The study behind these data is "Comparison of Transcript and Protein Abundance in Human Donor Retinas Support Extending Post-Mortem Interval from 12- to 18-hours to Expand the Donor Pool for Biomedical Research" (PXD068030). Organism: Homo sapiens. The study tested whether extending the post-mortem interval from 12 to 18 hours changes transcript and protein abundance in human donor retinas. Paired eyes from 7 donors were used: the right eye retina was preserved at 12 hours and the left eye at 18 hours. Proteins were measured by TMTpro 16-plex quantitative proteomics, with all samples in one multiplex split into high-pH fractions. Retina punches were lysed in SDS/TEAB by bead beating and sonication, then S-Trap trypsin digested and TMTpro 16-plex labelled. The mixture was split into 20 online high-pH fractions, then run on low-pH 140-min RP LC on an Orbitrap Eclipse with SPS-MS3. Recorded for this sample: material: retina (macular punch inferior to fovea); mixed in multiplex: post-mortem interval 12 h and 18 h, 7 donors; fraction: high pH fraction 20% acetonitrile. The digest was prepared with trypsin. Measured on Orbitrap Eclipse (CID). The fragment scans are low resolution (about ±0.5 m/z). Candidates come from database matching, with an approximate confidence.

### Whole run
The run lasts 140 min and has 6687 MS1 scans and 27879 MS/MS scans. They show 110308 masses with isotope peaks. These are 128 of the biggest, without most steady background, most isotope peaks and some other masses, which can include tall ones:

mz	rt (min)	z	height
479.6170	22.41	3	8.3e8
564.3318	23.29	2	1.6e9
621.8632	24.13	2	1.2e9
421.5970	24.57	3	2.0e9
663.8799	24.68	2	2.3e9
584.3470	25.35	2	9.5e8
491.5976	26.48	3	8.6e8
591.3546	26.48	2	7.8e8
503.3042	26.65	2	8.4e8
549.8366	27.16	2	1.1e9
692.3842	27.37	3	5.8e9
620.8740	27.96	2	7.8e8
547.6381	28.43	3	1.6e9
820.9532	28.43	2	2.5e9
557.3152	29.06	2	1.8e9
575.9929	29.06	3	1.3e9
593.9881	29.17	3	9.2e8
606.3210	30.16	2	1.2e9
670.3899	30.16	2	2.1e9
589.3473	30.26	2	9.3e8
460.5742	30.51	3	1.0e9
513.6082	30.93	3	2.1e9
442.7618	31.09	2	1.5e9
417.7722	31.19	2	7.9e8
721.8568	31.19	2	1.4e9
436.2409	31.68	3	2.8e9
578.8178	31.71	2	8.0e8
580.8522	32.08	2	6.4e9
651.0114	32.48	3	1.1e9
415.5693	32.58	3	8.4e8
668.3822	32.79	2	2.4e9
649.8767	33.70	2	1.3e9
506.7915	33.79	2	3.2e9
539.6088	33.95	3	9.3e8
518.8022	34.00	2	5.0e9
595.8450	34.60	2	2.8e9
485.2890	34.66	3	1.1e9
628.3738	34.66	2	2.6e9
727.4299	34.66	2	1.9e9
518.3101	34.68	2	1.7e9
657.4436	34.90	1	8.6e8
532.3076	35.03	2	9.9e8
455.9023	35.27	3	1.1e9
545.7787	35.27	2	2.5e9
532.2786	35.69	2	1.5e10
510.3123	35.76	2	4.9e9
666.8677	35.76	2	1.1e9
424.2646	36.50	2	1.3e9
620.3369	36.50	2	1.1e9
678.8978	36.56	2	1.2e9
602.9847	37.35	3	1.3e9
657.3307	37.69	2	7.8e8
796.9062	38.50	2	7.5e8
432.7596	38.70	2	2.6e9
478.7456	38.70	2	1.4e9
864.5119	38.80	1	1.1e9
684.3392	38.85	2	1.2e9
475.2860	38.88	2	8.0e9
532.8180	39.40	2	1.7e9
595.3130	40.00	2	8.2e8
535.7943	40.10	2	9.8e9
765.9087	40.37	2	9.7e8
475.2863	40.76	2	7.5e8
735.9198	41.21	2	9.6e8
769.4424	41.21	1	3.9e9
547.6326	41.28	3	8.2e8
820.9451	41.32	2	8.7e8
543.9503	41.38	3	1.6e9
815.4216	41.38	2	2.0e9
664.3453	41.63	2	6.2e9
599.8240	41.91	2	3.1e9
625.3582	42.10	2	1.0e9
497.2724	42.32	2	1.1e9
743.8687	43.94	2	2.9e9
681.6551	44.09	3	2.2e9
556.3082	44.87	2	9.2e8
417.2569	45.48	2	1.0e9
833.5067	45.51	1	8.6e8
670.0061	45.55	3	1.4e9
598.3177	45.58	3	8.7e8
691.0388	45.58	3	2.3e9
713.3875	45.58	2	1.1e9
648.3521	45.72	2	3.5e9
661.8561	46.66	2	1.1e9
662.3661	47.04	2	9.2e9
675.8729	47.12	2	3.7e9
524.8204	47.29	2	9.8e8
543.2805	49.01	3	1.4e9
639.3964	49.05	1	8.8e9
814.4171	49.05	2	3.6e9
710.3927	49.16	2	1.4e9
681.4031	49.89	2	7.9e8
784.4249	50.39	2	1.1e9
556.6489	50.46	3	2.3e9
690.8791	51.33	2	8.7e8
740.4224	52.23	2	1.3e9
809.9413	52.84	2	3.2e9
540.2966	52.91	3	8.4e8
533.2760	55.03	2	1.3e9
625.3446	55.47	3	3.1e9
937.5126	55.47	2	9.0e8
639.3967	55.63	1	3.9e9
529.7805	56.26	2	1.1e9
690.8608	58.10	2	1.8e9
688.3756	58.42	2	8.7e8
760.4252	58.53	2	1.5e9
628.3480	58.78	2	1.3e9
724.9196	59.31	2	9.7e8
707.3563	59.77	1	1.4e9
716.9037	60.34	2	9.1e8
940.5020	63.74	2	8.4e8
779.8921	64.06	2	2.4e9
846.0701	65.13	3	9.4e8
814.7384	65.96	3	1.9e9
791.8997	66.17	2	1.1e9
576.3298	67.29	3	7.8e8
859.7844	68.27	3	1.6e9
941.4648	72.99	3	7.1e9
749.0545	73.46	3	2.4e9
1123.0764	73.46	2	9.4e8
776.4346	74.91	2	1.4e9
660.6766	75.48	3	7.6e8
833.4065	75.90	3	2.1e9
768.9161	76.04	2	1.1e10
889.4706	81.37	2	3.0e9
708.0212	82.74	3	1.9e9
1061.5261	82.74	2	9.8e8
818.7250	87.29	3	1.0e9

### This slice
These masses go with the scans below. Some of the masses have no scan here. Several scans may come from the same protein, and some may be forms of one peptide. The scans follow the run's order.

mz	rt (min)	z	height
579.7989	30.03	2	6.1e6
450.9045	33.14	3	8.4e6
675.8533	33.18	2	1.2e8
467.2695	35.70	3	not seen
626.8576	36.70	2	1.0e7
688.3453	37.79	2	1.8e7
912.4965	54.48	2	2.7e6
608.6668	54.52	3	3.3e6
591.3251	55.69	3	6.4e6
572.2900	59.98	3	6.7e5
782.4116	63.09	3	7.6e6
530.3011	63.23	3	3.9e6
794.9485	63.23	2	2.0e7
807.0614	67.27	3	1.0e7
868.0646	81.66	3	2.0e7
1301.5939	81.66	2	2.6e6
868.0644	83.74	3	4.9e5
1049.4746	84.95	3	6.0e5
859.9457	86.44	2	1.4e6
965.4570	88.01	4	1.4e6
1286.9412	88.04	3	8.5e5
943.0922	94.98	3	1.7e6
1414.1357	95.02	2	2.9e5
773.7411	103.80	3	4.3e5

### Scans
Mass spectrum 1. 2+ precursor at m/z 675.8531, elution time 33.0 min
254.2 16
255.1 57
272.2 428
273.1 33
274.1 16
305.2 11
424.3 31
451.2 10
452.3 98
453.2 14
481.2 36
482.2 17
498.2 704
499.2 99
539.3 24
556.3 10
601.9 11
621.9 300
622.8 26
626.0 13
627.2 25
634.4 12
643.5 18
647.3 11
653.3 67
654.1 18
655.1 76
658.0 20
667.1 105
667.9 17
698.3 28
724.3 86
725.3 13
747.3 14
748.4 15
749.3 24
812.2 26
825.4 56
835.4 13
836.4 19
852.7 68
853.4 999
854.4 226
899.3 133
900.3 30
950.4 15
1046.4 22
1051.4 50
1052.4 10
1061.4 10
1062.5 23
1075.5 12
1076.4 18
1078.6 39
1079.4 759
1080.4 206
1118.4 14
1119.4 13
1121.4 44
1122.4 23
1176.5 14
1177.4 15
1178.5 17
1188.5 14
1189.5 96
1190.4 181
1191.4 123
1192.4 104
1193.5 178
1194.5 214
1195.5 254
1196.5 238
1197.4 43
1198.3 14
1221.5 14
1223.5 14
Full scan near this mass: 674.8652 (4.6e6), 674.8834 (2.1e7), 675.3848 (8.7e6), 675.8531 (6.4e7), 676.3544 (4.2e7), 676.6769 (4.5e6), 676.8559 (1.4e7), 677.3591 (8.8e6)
Explained peaks:
y2-NH3	255.1
y2	272.2
a1	424.3
b1	452.3
b1 iso1	453.2
y4-NH3	481.2
y4	498.2
y4 iso1	499.2
b2	539.3
y5	627.2
b3	653.3
b3 iso1	654.1
prec-H2O^2	667.1
y6	698.3
b4	724.3
b4 iso1	725.3
y7	812.2
a5	825.4
b5	853.4
b5 iso1	854.4
y8	899.3
y8 iso1	900.3
a7	1051.4
b7-NH3	1062.5
b7	1079.4
b7 iso1	1080.4
Peptide: [TMTpro]-FSNAEPEPR
Est. probability: 99%
Alternatives: n/a

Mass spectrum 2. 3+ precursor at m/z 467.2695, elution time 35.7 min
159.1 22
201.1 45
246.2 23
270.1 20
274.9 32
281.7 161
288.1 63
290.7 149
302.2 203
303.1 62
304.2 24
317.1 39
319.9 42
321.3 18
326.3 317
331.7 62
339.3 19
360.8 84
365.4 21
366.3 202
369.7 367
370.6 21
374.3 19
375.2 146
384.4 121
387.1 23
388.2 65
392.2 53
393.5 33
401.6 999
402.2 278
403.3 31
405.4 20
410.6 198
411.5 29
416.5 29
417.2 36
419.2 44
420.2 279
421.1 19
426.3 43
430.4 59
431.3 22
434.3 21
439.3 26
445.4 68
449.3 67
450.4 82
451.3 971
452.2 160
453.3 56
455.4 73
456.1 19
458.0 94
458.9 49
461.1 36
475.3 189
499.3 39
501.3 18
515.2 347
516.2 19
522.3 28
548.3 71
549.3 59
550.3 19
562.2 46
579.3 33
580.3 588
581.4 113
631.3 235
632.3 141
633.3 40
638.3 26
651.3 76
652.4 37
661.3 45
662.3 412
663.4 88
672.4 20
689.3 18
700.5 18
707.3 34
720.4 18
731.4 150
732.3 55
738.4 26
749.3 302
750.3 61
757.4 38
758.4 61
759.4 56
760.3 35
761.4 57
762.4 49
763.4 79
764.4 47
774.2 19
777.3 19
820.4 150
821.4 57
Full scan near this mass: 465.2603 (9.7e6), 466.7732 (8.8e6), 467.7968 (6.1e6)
Explained peaks:
y2^2	290.7
y3^2	326.3
y4-H2O^2	360.8
b4-H2O^2	366.3
y4^2	369.7
b4^2	375.2
a1	392.2
b5-H2O^2	401.6
b5^2	410.6
b1	420.2
b1 iso1	421.1
y1	451.3
y1 iso1	452.2
b6^2	475.3
y2	580.3
y2 iso1	581.4
y3	651.3
y3 iso1	652.4
b3	662.3
b3 iso1	663.4
b4-H2O	731.4
b4-H2O iso1	732.3
y4	738.4
b4	749.3
b4 iso1	750.3
b5	820.4
b5 iso1	821.4
Peptide: [TMTpro]-DEISAEK[TMTpro]
Est. probability: 99%
Alternatives: n/a

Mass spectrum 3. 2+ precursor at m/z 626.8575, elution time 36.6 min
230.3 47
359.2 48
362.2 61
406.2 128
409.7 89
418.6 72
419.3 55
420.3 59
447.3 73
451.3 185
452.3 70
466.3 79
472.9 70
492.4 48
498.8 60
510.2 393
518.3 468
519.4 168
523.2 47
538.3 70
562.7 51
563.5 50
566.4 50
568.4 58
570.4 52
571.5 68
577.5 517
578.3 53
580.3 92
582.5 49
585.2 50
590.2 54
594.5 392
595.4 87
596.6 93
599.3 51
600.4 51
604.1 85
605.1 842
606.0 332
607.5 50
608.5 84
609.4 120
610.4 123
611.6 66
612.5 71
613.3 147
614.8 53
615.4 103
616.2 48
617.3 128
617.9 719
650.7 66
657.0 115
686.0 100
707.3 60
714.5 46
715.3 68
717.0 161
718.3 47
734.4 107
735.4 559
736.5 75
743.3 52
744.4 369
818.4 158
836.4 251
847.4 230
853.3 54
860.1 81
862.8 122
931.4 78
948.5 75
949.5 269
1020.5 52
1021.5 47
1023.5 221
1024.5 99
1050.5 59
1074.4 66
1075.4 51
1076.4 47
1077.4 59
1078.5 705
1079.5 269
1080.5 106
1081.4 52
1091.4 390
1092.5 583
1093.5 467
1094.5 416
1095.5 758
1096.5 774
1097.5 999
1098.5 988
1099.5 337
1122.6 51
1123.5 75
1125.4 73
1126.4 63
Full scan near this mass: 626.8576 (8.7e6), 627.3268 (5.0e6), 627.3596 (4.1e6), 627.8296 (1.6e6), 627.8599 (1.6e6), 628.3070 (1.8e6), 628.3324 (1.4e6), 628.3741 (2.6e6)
Explained peaks:
b1	406.2
y4	518.3
prec-H2O^2	617.9
y6	734.4
b4	735.4
b4 iso1	736.5
b5-H2O	818.4
b5	836.4
y7	847.4
b6-H2O	931.4
b6	949.5
a7	1050.5
b7	1078.5
b7 iso1	1079.5
Peptide: [TMTpro]-TISETIER
Est. probability: 99%
Alternatives: n/a

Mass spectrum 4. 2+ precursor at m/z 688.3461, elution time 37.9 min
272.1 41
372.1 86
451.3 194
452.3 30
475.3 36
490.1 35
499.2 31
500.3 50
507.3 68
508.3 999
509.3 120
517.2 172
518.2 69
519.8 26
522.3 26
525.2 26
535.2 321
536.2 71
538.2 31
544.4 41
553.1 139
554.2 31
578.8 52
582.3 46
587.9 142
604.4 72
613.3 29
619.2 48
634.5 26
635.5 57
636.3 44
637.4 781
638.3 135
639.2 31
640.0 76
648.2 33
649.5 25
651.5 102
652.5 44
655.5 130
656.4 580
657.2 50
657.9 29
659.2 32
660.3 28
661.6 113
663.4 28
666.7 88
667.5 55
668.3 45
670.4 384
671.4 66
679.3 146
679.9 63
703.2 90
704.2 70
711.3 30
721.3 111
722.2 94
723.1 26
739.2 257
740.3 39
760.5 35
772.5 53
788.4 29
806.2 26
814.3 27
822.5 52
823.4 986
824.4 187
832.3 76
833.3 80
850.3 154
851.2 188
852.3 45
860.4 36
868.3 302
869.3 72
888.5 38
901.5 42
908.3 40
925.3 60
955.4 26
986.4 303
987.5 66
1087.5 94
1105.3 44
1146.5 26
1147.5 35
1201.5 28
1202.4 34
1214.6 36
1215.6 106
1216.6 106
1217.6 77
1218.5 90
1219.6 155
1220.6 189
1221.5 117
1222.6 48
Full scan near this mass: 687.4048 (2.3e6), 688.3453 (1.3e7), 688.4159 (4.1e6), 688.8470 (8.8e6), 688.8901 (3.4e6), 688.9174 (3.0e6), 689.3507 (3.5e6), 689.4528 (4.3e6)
Explained peaks:
b4-H2O	372.1
y1	451.3
y1 iso1	452.3
y2	508.3
y2 iso1	509.3
a5	525.2
b5-H2O	535.2
b5	553.1
b5 iso1	554.2
y7^2	587.9
y3	637.4
y3 iso1	638.3
prec-H2O^2	679.3
b6-H2O	721.3
b6	739.2
b6 iso1	740.3
y4	823.4
y4 iso1	824.4
b7-H2O	850.3
b7-NH3	851.2
b7-NH3 iso1	852.3
b7	868.3
b7 iso1	869.3
b8-NH3	908.3
b8	925.3
y5	986.4
y5 iso1	987.5
y6	1087.5
Peptide: NSSTYWEGK[TMTpro]
Est. probability: 99%
Alternatives: n/a

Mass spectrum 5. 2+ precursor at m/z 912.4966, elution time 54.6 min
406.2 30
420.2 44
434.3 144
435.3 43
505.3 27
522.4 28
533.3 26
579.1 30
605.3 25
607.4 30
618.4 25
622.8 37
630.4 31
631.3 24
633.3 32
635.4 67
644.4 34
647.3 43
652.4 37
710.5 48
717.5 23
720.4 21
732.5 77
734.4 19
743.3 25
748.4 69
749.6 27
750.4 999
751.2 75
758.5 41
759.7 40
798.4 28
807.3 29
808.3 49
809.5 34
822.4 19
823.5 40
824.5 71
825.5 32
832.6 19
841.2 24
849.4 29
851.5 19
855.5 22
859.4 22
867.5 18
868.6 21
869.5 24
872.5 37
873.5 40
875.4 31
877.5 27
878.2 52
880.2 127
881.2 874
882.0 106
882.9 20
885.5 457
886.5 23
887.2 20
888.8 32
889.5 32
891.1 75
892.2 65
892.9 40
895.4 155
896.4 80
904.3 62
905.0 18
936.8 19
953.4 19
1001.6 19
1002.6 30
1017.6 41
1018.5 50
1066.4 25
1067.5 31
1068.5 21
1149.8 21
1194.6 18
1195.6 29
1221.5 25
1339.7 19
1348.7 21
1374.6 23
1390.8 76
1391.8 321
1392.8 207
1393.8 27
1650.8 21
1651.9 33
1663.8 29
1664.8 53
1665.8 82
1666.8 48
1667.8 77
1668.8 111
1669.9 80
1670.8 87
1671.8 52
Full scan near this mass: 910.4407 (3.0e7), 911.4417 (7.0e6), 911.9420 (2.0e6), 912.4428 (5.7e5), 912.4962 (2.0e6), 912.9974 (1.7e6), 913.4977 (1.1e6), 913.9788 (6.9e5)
Explained peaks:
a1	406.2
b1	434.3
b1 iso1	435.3
y5-H2O	605.3
b3	630.4
y6	710.5
b4	758.5
y7	823.5
b5-NH3	855.5
b5	872.5
b6	1001.6
y9	1066.4
y12	1390.8
Peptide: [TMTpro]-EPVQNEISATYIR
Est. probability: 90%
Alternatives: n/a

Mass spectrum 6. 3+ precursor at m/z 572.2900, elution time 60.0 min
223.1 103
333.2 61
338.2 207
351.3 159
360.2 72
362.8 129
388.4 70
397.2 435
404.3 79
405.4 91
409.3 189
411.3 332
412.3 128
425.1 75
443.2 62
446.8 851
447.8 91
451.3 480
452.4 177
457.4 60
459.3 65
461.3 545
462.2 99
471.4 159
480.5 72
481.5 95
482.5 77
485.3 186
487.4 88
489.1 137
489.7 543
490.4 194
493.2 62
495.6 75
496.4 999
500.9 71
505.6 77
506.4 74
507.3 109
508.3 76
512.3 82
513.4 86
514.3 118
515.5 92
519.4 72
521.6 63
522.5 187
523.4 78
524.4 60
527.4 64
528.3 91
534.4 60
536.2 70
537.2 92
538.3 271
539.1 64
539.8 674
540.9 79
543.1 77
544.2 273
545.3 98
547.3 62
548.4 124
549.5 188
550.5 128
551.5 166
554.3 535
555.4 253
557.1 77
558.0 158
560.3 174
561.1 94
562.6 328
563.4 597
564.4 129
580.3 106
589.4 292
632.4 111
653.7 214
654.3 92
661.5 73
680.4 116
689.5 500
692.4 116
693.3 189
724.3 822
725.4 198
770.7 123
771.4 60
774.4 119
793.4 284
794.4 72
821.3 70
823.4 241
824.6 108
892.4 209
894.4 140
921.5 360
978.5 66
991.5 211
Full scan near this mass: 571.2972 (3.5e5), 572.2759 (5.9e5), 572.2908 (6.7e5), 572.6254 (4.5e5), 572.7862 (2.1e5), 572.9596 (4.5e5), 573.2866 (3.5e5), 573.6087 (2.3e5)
Explained peaks:
y2	338.2
y5^2	362.8
b1	404.3
y3	409.3
b4^2	411.3
b5^2	446.8
b6-H2O^2	487.4
b6^2	496.4
y8^2	512.3
y4	538.3
y4 iso1	539.1
b7^2	589.4
b9^2	689.5
b3	692.4
y5	724.3
y5 iso1	725.4
a4	793.4
b4	821.3
y6	823.4
y6 iso1	824.6
b5	892.4
y7	894.4
b6	991.5
Peptide: [TMTpro]-VC[Carbamidomethyl]QEAVWEAYR
Est. probability: 90%
Alternatives: n/a

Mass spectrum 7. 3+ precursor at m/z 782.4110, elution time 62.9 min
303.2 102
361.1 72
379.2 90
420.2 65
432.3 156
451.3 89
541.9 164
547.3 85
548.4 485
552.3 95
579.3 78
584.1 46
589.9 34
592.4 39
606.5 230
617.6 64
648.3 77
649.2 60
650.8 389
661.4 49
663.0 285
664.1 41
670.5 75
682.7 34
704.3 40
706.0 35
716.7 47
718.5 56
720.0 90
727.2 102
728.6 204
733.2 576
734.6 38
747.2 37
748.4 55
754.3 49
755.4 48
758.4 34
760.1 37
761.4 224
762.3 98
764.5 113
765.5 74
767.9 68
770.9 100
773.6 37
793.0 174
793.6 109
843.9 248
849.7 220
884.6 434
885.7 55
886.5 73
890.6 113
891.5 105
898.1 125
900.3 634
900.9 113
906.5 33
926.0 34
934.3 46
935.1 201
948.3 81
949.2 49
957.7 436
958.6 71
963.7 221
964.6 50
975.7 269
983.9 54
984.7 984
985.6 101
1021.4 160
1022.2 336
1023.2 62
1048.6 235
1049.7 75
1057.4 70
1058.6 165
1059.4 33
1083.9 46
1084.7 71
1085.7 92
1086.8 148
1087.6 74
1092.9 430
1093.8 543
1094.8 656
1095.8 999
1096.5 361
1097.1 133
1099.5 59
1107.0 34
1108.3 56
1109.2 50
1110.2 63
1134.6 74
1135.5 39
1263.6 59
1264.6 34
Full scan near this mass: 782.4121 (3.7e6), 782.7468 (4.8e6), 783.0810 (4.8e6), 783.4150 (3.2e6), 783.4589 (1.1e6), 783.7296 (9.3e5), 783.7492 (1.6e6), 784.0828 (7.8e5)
Explained peaks:
y2	303.2
b1	420.2
y3	432.3
b4^2	541.9
y4	547.3
b5^2	606.5
y5	648.3
b6^2	663.0
b7^2	728.6
y6	761.4
y6 iso1	762.3
b8^2	793.0
b9^2	849.7
y7	890.6
b10^2	900.3
b11^2	957.7
y13^2	963.7
y8	1021.4
b12^2	1022.2
y9	1134.6
y9 iso1	1135.5
y10	1263.6
y10 iso1	1264.6
Peptide: [TMTpro]-DK[TMTpro]TEELMELTDEQR
Est. probability: 99%
Alternatives: n/a

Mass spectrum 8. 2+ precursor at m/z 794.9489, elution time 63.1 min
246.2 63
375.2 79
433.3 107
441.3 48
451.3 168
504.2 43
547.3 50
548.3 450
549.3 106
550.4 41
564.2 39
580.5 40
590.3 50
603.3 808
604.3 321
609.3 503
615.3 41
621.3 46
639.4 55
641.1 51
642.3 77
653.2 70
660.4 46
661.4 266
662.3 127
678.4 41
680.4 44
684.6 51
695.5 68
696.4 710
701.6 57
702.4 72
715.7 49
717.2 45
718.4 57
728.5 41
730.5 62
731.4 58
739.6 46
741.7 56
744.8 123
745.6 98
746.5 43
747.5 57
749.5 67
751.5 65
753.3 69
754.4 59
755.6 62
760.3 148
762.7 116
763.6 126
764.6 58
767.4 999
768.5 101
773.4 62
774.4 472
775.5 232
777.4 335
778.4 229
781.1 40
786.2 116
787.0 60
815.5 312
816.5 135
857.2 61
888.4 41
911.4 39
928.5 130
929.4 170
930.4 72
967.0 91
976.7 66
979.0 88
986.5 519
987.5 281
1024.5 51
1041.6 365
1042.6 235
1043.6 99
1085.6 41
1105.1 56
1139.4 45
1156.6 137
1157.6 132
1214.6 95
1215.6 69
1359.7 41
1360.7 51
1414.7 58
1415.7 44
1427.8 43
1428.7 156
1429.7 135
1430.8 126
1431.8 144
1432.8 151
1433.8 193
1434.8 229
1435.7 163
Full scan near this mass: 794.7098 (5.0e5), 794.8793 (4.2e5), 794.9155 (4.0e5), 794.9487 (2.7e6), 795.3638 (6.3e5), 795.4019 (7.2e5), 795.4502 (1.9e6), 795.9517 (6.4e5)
Explained peaks:
y3	375.2
b1	433.3
y4	504.2
b2	548.3
b2 iso1	549.3
y5	603.3
y5 iso1	604.3
b3	661.4
b3 iso1	662.3
y6	718.4
b4	774.4
b4 iso1	775.5
prec-H2O^2	786.2
y7	815.5
y7 iso1	816.5
y8-NH3	911.4
y8	928.5
b6	986.5
b6 iso1	987.5
y9-NH3	1024.5
y9	1041.6
y9 iso1	1042.6
b7	1085.6
y10	1156.6
b8	1214.6
b8 iso1	1215.6
b10	1414.7
b10 iso1	1415.7
Peptide: [TMTpro]-QDIIPDVEISR
Est. probability: 99%
Alternatives: n/a

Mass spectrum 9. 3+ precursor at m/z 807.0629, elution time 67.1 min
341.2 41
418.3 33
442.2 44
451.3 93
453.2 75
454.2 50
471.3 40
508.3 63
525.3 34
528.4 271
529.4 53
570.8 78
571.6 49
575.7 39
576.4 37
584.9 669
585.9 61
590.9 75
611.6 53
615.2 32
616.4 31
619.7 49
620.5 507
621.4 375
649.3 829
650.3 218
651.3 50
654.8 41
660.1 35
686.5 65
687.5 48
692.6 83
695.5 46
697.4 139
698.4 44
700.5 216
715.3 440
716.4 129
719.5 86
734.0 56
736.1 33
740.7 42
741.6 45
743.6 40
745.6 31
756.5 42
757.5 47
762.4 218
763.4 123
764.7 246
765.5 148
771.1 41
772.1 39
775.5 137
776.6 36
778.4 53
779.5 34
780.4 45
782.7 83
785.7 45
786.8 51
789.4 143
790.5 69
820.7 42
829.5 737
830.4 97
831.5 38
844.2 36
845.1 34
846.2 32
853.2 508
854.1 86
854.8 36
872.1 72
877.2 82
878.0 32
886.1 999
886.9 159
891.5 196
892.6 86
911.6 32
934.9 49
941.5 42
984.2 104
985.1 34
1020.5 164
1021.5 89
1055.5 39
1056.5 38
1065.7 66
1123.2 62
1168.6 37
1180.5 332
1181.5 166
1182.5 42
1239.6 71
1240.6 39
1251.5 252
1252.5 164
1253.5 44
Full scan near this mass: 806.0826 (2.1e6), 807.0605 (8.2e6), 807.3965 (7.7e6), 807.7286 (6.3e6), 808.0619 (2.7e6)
Explained peaks:
b1	442.2
y3	453.2
b6^2	528.4
b7^2	584.9
b8^2	620.5
y5	649.3
y5 iso1	650.3
b3-H2O	697.4
b3-H2O iso1	698.4
b9^2	700.5
b3	715.3
b3 iso1	716.4
y6	762.4
y6 iso1	763.4
b10^2	764.7
b11^2	829.5
y14^2	853.2
b12-H2O^2	877.2
b12^2	886.1
y7	891.5
y7 iso1	892.6
b5	941.5
b14^2	984.2
y8	1020.5
y8 iso1	1021.5
b6	1055.5
b7	1168.6
y9	1180.5
y9 iso1	1181.5
b8	1239.6
b8 iso1	1240.6
y10	1251.5
y10 iso1	1252.5
Peptide: [TMTpro]-HSWPENLAC[Carbamidomethyl]EELPVYDR
Est. probability: 99%
Alternatives: n/a

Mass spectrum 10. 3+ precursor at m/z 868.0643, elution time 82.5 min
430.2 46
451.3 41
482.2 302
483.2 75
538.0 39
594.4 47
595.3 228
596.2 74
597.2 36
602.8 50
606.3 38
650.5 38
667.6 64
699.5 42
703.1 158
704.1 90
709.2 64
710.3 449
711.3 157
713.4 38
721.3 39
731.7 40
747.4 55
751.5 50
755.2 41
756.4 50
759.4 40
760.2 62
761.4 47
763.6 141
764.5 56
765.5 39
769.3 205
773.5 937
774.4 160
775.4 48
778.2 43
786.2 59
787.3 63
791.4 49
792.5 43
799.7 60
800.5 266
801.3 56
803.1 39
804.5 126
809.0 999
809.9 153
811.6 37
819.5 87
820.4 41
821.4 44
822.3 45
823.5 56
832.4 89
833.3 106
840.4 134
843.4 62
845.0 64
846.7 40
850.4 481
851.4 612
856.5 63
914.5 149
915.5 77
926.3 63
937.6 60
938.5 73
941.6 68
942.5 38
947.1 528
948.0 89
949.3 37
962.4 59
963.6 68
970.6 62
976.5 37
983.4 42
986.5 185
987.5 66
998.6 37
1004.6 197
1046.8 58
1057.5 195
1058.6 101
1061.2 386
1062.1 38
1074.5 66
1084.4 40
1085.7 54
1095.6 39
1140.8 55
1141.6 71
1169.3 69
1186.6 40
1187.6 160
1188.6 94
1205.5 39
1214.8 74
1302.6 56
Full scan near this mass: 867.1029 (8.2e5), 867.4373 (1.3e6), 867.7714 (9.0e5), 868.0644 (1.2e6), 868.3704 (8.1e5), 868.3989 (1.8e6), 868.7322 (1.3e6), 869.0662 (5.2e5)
Explained peaks:
y3	482.2
y3 iso1	483.2
y4	595.3
y4 iso1	596.2
y5	710.3
y5 iso1	711.3
b4	751.5
b10^2	773.5
b11^2	809.0
y13^2	845.0
b5	914.5
b5 iso1	915.5
b13^2	947.1
y7	986.5
y7 iso1	987.5
b14^2	1004.6
y8	1057.5
y8 iso1	1058.6
b15^2	1061.2
b6	1074.5
y9	1186.6
b7	1187.6
b7 iso1	1188.6
b8	1302.6
Peptide: [TMTpro]-TDETYC[Carbamidomethyl]IDNEALYDIC[Carbamidomethyl]FR
Est. probability: 99%
Alternatives: n/a

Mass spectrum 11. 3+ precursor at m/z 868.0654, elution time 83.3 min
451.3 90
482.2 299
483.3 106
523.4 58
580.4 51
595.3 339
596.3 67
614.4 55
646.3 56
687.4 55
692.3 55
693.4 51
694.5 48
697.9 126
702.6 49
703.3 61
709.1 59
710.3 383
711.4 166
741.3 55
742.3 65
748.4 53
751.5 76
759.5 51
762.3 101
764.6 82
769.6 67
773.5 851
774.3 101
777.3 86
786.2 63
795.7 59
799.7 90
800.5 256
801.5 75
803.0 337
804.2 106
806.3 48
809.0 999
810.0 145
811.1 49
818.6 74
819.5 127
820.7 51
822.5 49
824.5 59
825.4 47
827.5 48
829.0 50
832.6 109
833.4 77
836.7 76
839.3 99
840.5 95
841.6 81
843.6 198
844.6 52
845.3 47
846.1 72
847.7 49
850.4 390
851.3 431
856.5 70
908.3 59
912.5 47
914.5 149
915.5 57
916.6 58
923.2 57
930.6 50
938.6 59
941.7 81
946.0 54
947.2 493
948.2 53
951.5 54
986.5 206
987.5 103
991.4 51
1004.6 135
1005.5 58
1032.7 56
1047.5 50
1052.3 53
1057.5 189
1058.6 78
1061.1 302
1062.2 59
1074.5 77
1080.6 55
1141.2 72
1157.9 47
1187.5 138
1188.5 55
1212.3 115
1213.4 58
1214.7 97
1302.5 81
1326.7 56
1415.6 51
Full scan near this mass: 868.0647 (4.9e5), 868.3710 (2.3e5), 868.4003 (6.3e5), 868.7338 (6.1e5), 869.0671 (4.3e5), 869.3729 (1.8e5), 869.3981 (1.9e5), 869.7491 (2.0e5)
Same precursor as scan 10. Shared peaks include that scan's b13^2, b14^2, b15^2, y3, y4, y5, y7 and y8.
Explained peaks:
y3	482.2
y3 iso1	483.3
y4	595.3
y4 iso1	596.3
y5-H2O	692.3
y5	710.3
y5 iso1	711.4
b4	751.5
b10^2	773.5
b11^2	809.0
b5	914.5
b5 iso1	915.5
b13^2	947.2
y7	986.5
y7 iso1	987.5
b14^2	1004.6
y8	1057.5
y8 iso1	1058.6
b15^2	1061.1
b6	1074.5
b7	1187.5
b7 iso1	1188.5
b17^2	1214.7
b8	1302.5
y11	1415.6
Peptide: [TMTpro]-TDETYC[Carbamidomethyl]IDNEALYDIC[Carbamidomethyl]FR
Est. probability: 99%
Alternatives: n/a

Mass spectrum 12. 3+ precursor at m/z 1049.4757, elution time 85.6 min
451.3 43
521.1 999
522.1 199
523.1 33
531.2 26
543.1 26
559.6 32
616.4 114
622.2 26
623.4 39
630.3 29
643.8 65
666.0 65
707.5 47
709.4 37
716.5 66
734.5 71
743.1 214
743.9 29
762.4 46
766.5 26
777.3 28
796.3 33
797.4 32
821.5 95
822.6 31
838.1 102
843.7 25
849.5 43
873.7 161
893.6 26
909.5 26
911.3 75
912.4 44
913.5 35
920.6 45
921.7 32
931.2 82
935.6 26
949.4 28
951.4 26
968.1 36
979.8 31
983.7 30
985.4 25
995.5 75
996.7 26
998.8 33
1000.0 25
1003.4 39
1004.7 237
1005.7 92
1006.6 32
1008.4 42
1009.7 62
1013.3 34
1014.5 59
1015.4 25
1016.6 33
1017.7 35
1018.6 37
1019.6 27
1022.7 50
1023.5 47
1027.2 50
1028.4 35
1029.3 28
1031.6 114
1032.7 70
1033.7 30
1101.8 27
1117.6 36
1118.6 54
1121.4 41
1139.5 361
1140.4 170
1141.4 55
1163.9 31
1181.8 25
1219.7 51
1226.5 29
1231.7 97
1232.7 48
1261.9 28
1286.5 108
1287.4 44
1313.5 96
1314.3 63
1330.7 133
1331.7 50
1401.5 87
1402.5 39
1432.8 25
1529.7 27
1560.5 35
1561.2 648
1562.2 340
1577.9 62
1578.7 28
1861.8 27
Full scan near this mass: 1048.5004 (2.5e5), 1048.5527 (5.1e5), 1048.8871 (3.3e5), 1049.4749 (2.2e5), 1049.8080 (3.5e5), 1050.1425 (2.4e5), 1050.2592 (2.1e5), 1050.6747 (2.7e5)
Explained peaks:
y9^2	521.1
b9^2	616.4
b4	734.5
y7-H2O	777.3
b5	821.5
b14^2	838.1
b15^2	873.7
b16^2	931.2
b17^2	1004.7
y19^2	1014.5
y10-NH3	1121.4
b9	1231.7
b9 iso1	1232.7
b10	1330.7
b10 iso1	1331.7
Peptide: [TMTpro]-GVC[Carbamidomethyl]ISPEAIVTADGADFPMDSSN[Deamidated]GNC[Carbamidomethyl]R selected as M+1
Est. probability: 75%
Alternatives: [TMTpro]-GVC[Carbamidomethyl]ISPEAIVTADGADFPMDSSNGN[Deamidated]C[Carbamidomethyl]R selected as M+1, 10%

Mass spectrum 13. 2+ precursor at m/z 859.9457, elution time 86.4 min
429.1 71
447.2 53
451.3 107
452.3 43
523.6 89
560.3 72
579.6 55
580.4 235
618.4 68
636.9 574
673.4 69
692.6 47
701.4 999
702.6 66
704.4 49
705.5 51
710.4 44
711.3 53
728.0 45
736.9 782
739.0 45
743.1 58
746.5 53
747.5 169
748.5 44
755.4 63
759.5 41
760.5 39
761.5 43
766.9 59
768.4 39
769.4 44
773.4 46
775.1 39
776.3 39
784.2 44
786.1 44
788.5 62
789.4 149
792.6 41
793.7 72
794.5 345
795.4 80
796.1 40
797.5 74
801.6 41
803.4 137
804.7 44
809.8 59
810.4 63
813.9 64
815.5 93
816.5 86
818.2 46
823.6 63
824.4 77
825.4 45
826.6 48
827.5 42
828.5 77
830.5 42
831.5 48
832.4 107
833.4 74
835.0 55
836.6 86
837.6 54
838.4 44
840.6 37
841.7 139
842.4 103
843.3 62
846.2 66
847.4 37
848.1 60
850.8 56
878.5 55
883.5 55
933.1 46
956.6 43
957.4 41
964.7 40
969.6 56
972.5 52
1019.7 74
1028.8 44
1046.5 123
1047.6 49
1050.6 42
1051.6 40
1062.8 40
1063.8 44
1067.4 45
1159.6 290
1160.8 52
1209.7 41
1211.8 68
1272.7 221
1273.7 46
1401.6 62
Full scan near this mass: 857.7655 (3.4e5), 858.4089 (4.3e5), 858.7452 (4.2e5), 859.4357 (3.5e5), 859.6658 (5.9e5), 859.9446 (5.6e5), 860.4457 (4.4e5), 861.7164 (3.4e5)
Explained peaks:
y4	447.2
y5	560.3
y6	673.4
b4	755.4
y7	836.6
y7 iso1	837.6
b5	883.5
b6	1046.5
b6 iso1	1047.6
b7	1159.6
b7 iso1	1160.8
b8	1272.7
b8 iso1	1273.7
b9	1401.6
Peptide: [TMTpro]-GYTEQYLLEADI
Est. probability: 95%
Alternatives: n/a

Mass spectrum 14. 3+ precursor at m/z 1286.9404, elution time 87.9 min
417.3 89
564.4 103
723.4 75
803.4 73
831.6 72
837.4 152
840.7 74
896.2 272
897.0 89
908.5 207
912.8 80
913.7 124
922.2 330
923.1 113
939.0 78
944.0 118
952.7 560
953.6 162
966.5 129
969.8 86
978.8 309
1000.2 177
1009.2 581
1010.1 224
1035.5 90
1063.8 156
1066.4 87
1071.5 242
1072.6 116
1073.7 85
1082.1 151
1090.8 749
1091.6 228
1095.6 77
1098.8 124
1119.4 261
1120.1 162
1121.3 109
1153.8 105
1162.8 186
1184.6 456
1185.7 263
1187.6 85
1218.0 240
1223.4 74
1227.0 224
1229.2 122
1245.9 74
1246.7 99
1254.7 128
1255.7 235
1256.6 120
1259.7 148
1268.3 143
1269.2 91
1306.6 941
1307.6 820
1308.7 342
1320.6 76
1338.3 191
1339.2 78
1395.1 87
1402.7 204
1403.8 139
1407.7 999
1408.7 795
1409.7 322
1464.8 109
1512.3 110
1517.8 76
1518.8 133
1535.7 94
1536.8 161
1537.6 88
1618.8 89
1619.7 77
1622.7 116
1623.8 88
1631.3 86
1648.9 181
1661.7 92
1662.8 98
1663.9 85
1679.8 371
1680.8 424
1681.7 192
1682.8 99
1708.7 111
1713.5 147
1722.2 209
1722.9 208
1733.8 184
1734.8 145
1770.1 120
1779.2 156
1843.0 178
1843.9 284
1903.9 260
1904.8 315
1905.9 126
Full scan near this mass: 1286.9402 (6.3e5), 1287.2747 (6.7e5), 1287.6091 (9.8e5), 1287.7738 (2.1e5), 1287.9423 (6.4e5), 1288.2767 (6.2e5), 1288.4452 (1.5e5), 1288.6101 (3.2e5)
Explained peaks:
y3	417.3
y4	564.4
b4	723.4
y6	837.4
y14^2	840.7
b6	908.5
y15^2	922.2
b15^2	952.7
y7	966.5
y16^2	978.8
b16-H2O^2	1000.2
b16^2	1009.2
y18^2	1063.8
b7	1071.5
b7 iso1	1072.6
b17^2	1090.8
y8	1095.6
b19^2 or y20-H2O^2	1162.8
b8	1184.6
b8 iso1	1185.7
y21^2	1229.2
b9	1255.7
b9 iso1	1256.6
b21-H2O^2	1268.3
y10	1306.6
y10 iso1	1307.6
y23^2	1338.3
b10	1402.7
b10 iso1	1403.8
y11	1407.7
y11 iso1	1408.7
y12	1535.7
b12	1618.8
b12 iso1	1619.7
y13	1622.7
y13 iso1	1623.8
y14-H2O	1661.7
y14-H2O iso1	1662.8
y14	1679.8
y14 iso1	1680.8
b13	1733.8
b13 iso1	1734.8
b30^2	1843.0
b15	1903.9
b15 iso1	1904.8
Peptide: [TMTpro]-STETGQYLAM[Oxidation]DTDGLLYGSQTPNEEC[Carbamidomethyl]LFLER
Est. probability: 99%
Alternatives: n/a

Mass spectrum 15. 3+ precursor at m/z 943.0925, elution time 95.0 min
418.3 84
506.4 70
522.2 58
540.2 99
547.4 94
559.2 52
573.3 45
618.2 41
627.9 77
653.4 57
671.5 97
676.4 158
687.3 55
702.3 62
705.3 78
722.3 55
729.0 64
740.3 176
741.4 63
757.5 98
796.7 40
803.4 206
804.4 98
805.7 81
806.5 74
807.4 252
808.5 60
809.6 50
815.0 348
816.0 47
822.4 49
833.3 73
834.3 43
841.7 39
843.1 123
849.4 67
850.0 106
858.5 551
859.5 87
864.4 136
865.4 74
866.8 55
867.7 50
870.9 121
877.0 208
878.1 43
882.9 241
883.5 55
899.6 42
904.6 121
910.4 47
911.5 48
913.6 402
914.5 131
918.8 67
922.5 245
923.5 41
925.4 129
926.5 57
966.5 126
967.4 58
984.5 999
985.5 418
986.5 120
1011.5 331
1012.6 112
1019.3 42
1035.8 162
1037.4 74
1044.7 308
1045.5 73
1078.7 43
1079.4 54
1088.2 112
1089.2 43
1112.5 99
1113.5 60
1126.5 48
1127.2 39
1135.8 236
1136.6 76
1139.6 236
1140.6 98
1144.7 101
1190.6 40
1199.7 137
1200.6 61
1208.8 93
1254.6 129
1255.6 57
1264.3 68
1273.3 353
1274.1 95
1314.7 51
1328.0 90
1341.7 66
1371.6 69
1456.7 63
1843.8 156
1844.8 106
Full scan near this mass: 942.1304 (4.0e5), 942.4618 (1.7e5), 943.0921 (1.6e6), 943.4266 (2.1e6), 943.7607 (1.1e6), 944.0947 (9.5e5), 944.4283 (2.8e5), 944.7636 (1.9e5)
Explained peaks:
b1	418.3
y4-H2O	522.2
y4	540.2
b2	547.4
y5	653.4
b9^2	671.5
b3	676.4
y6-H2O	722.3
y6	740.3
y6 iso1	741.4
b11^2	757.5
b4	807.4
b4 iso1	808.5
b12^2	815.0
b13-H2O^2	849.4
b13^2	858.5
b5	864.4
b5 iso1	865.4
b14-H2O^2	913.6
b14^2	922.5
y8-H2O	966.5
y8	984.5
y8 iso1	985.5
b6	1011.5
b6 iso1	1012.6
b16^2	1044.7
b17^2	1088.2
y9	1112.5
y9 iso1	1113.5
b18-H2O^2	1135.8
b7	1139.6
b7 iso1	1140.6
b18^2	1144.7
y10 or b19-H2O^2	1199.7
b19^2	1208.8
b8	1254.6
b8 iso1	1255.6
b20^2	1273.3
b9	1341.7
y12	1371.6
b10	1456.7
b14	1843.8
b14 iso1	1844.8
Peptide: [TMTpro]-LEEMGFQDSDGDSQPFSLQETY
Est. probability: 99%
Alternatives: n/a

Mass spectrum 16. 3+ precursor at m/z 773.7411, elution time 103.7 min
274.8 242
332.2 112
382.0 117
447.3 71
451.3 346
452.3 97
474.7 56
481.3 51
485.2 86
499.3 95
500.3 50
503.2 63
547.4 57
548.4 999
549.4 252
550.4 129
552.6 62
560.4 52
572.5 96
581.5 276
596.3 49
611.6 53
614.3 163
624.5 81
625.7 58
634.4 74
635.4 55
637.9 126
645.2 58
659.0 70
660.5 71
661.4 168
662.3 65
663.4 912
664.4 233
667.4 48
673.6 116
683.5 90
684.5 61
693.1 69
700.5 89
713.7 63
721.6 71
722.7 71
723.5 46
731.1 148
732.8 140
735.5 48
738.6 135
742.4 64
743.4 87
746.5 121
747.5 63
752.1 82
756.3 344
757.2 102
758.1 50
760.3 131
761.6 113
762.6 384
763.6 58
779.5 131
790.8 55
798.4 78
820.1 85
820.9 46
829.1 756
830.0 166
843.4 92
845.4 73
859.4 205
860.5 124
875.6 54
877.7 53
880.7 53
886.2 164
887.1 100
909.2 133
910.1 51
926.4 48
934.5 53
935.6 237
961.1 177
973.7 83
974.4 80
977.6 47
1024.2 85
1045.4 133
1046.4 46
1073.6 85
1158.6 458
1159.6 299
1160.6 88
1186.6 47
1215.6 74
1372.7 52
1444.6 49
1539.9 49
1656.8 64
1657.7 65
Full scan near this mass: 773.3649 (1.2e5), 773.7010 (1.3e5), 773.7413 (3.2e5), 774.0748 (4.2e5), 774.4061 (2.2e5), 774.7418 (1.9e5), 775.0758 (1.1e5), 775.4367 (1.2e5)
Explained peaks:
y2^2	274.8
y3^2	332.2
y4^2	382.0
y1	451.3
y1 iso1	452.3
b4-H2O	485.2
b4	503.2
y2	548.4
y2 iso1	549.4
y8^2	581.5
b5-NH3	614.3
y9^2	637.9
y3	663.4
y3 iso1	664.4
y10^2	673.6
y11^2	731.1
b6-H2O	742.4
b6	760.3
y4	762.6
y4 iso1	763.6
b14^2	779.5
b15-H2O^2	820.1
b15^2	829.1
b7	859.4
b7 iso1	860.5
y5	875.6
y14^2	909.2
y15^2	973.7
b8	974.4
y16^2	1024.2
b9	1045.4
b9 iso1	1046.4
y17^2	1073.6
b10	1158.6
b10 iso1	1159.6
b11	1215.6
b13	1444.6
b15	1656.8
b15 iso1	1657.7
Peptide: [Acetyl]-MVTEQEVDAIGQTLVDPK[TMTpro]
Est. probability: 99%
Alternatives: n/a

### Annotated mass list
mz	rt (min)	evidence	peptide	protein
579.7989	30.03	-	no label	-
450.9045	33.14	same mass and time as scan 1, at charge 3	[TMTpro]-FSNAEPEPR	SEPTIN8
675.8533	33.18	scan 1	[TMTpro]-FSNAEPEPR	SEPTIN8
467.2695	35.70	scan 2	[TMTpro]-DEISAEK[TMTpro]	IMPG1
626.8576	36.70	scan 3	[TMTpro]-TISETIER	TARS1
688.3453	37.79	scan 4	NSSTYWEGK[TMTpro]	TARS1
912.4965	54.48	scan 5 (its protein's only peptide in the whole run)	[TMTpro]-EPVQNEISATYIR	NMNAT3 (rests on one peptide)
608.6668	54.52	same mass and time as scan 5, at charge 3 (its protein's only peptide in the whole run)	[TMTpro]-EPVQNEISATYIR	NMNAT3 (rests on one peptide)
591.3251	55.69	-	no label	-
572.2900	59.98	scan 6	[TMTpro]-VC[Carbamidomethyl]QEAVWEAYR	IMPG1
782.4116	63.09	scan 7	[TMTpro]-DK[TMTpro]TEELMELTDEQR	USP47
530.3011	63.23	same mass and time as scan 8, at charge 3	[TMTpro]-QDIIPDVEISR	MADD
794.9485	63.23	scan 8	[TMTpro]-QDIIPDVEISR	MADD
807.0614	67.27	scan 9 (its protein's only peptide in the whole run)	[TMTpro]-HSWPENLAC[Carbamidomethyl]EELPVYDR	FRZB (rests on one peptide)
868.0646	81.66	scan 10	[TMTpro]-TDETYC[Carbamidomethyl]IDNEALYDIC[Carbamidomethyl]FR	TUBB4A (or a close relative)
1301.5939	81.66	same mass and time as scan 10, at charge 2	[TMTpro]-TDETYC[Carbamidomethyl]IDNEALYDIC[Carbamidomethyl]FR	TUBB4A (or a close relative)
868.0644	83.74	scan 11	[TMTpro]-TDETYC[Carbamidomethyl]IDNEALYDIC[Carbamidomethyl]FR	TUBB4A (or a close relative)
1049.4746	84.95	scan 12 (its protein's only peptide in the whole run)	[TMTpro]-GVC[Carbamidomethyl]ISPEAIVTADGADFPMDSSN[Deamidated]GNC[Carbamidomethyl]R selected as M+1 (uncertain)	FRZB (rests on one peptide)
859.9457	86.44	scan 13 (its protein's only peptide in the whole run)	[TMTpro]-GYTEQYLLEADI	NAT16 (rests on one peptide)
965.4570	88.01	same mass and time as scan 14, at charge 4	[TMTpro]-STETGQYLAM[Oxidation]DTDGLLYGSQTPNEEC[Carbamidomethyl]LFLER	FGF1
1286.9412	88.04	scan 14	[TMTpro]-STETGQYLAM[Oxidation]DTDGLLYGSQTPNEEC[Carbamidomethyl]LFLER	FGF1
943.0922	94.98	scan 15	[TMTpro]-LEEMGFQDSDGDSQPFSLQETY	SEPTIN8
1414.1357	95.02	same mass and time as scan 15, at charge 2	[TMTpro]-LEEMGFQDSDGDSQPFSLQETY	SEPTIN8
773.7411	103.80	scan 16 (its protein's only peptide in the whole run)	[Acetyl]-MVTEQEVDAIGQTLVDPK[TMTpro]	DOHH (rests on one peptide)

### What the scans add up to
- Scans 1 and 15: 2 peptides of Septin-8 (SEPTIN8, Q92599). These scans cover residues 9-17 and 305-326 of its 483 residues.
- Scans 2 and 6: 2 peptides of Interphotoreceptor matrix proteoglycan 1 (IMPG1, Q17R60). These scans cover residues 101-111 and 168-174 of its 797 residues.
- Scans 3 and 4: 2 peptides of Threonine--tRNA ligase 1, cytoplasmic (TARS1, P26639). These scans cover residues 280-288 and 700-707 of its 723 residues.
- Scans 9 and 12: 2 peptides of Secreted frizzled-related protein 3 (FRZB, Q92765). These scans cover residues 128-171 of its 325 residues.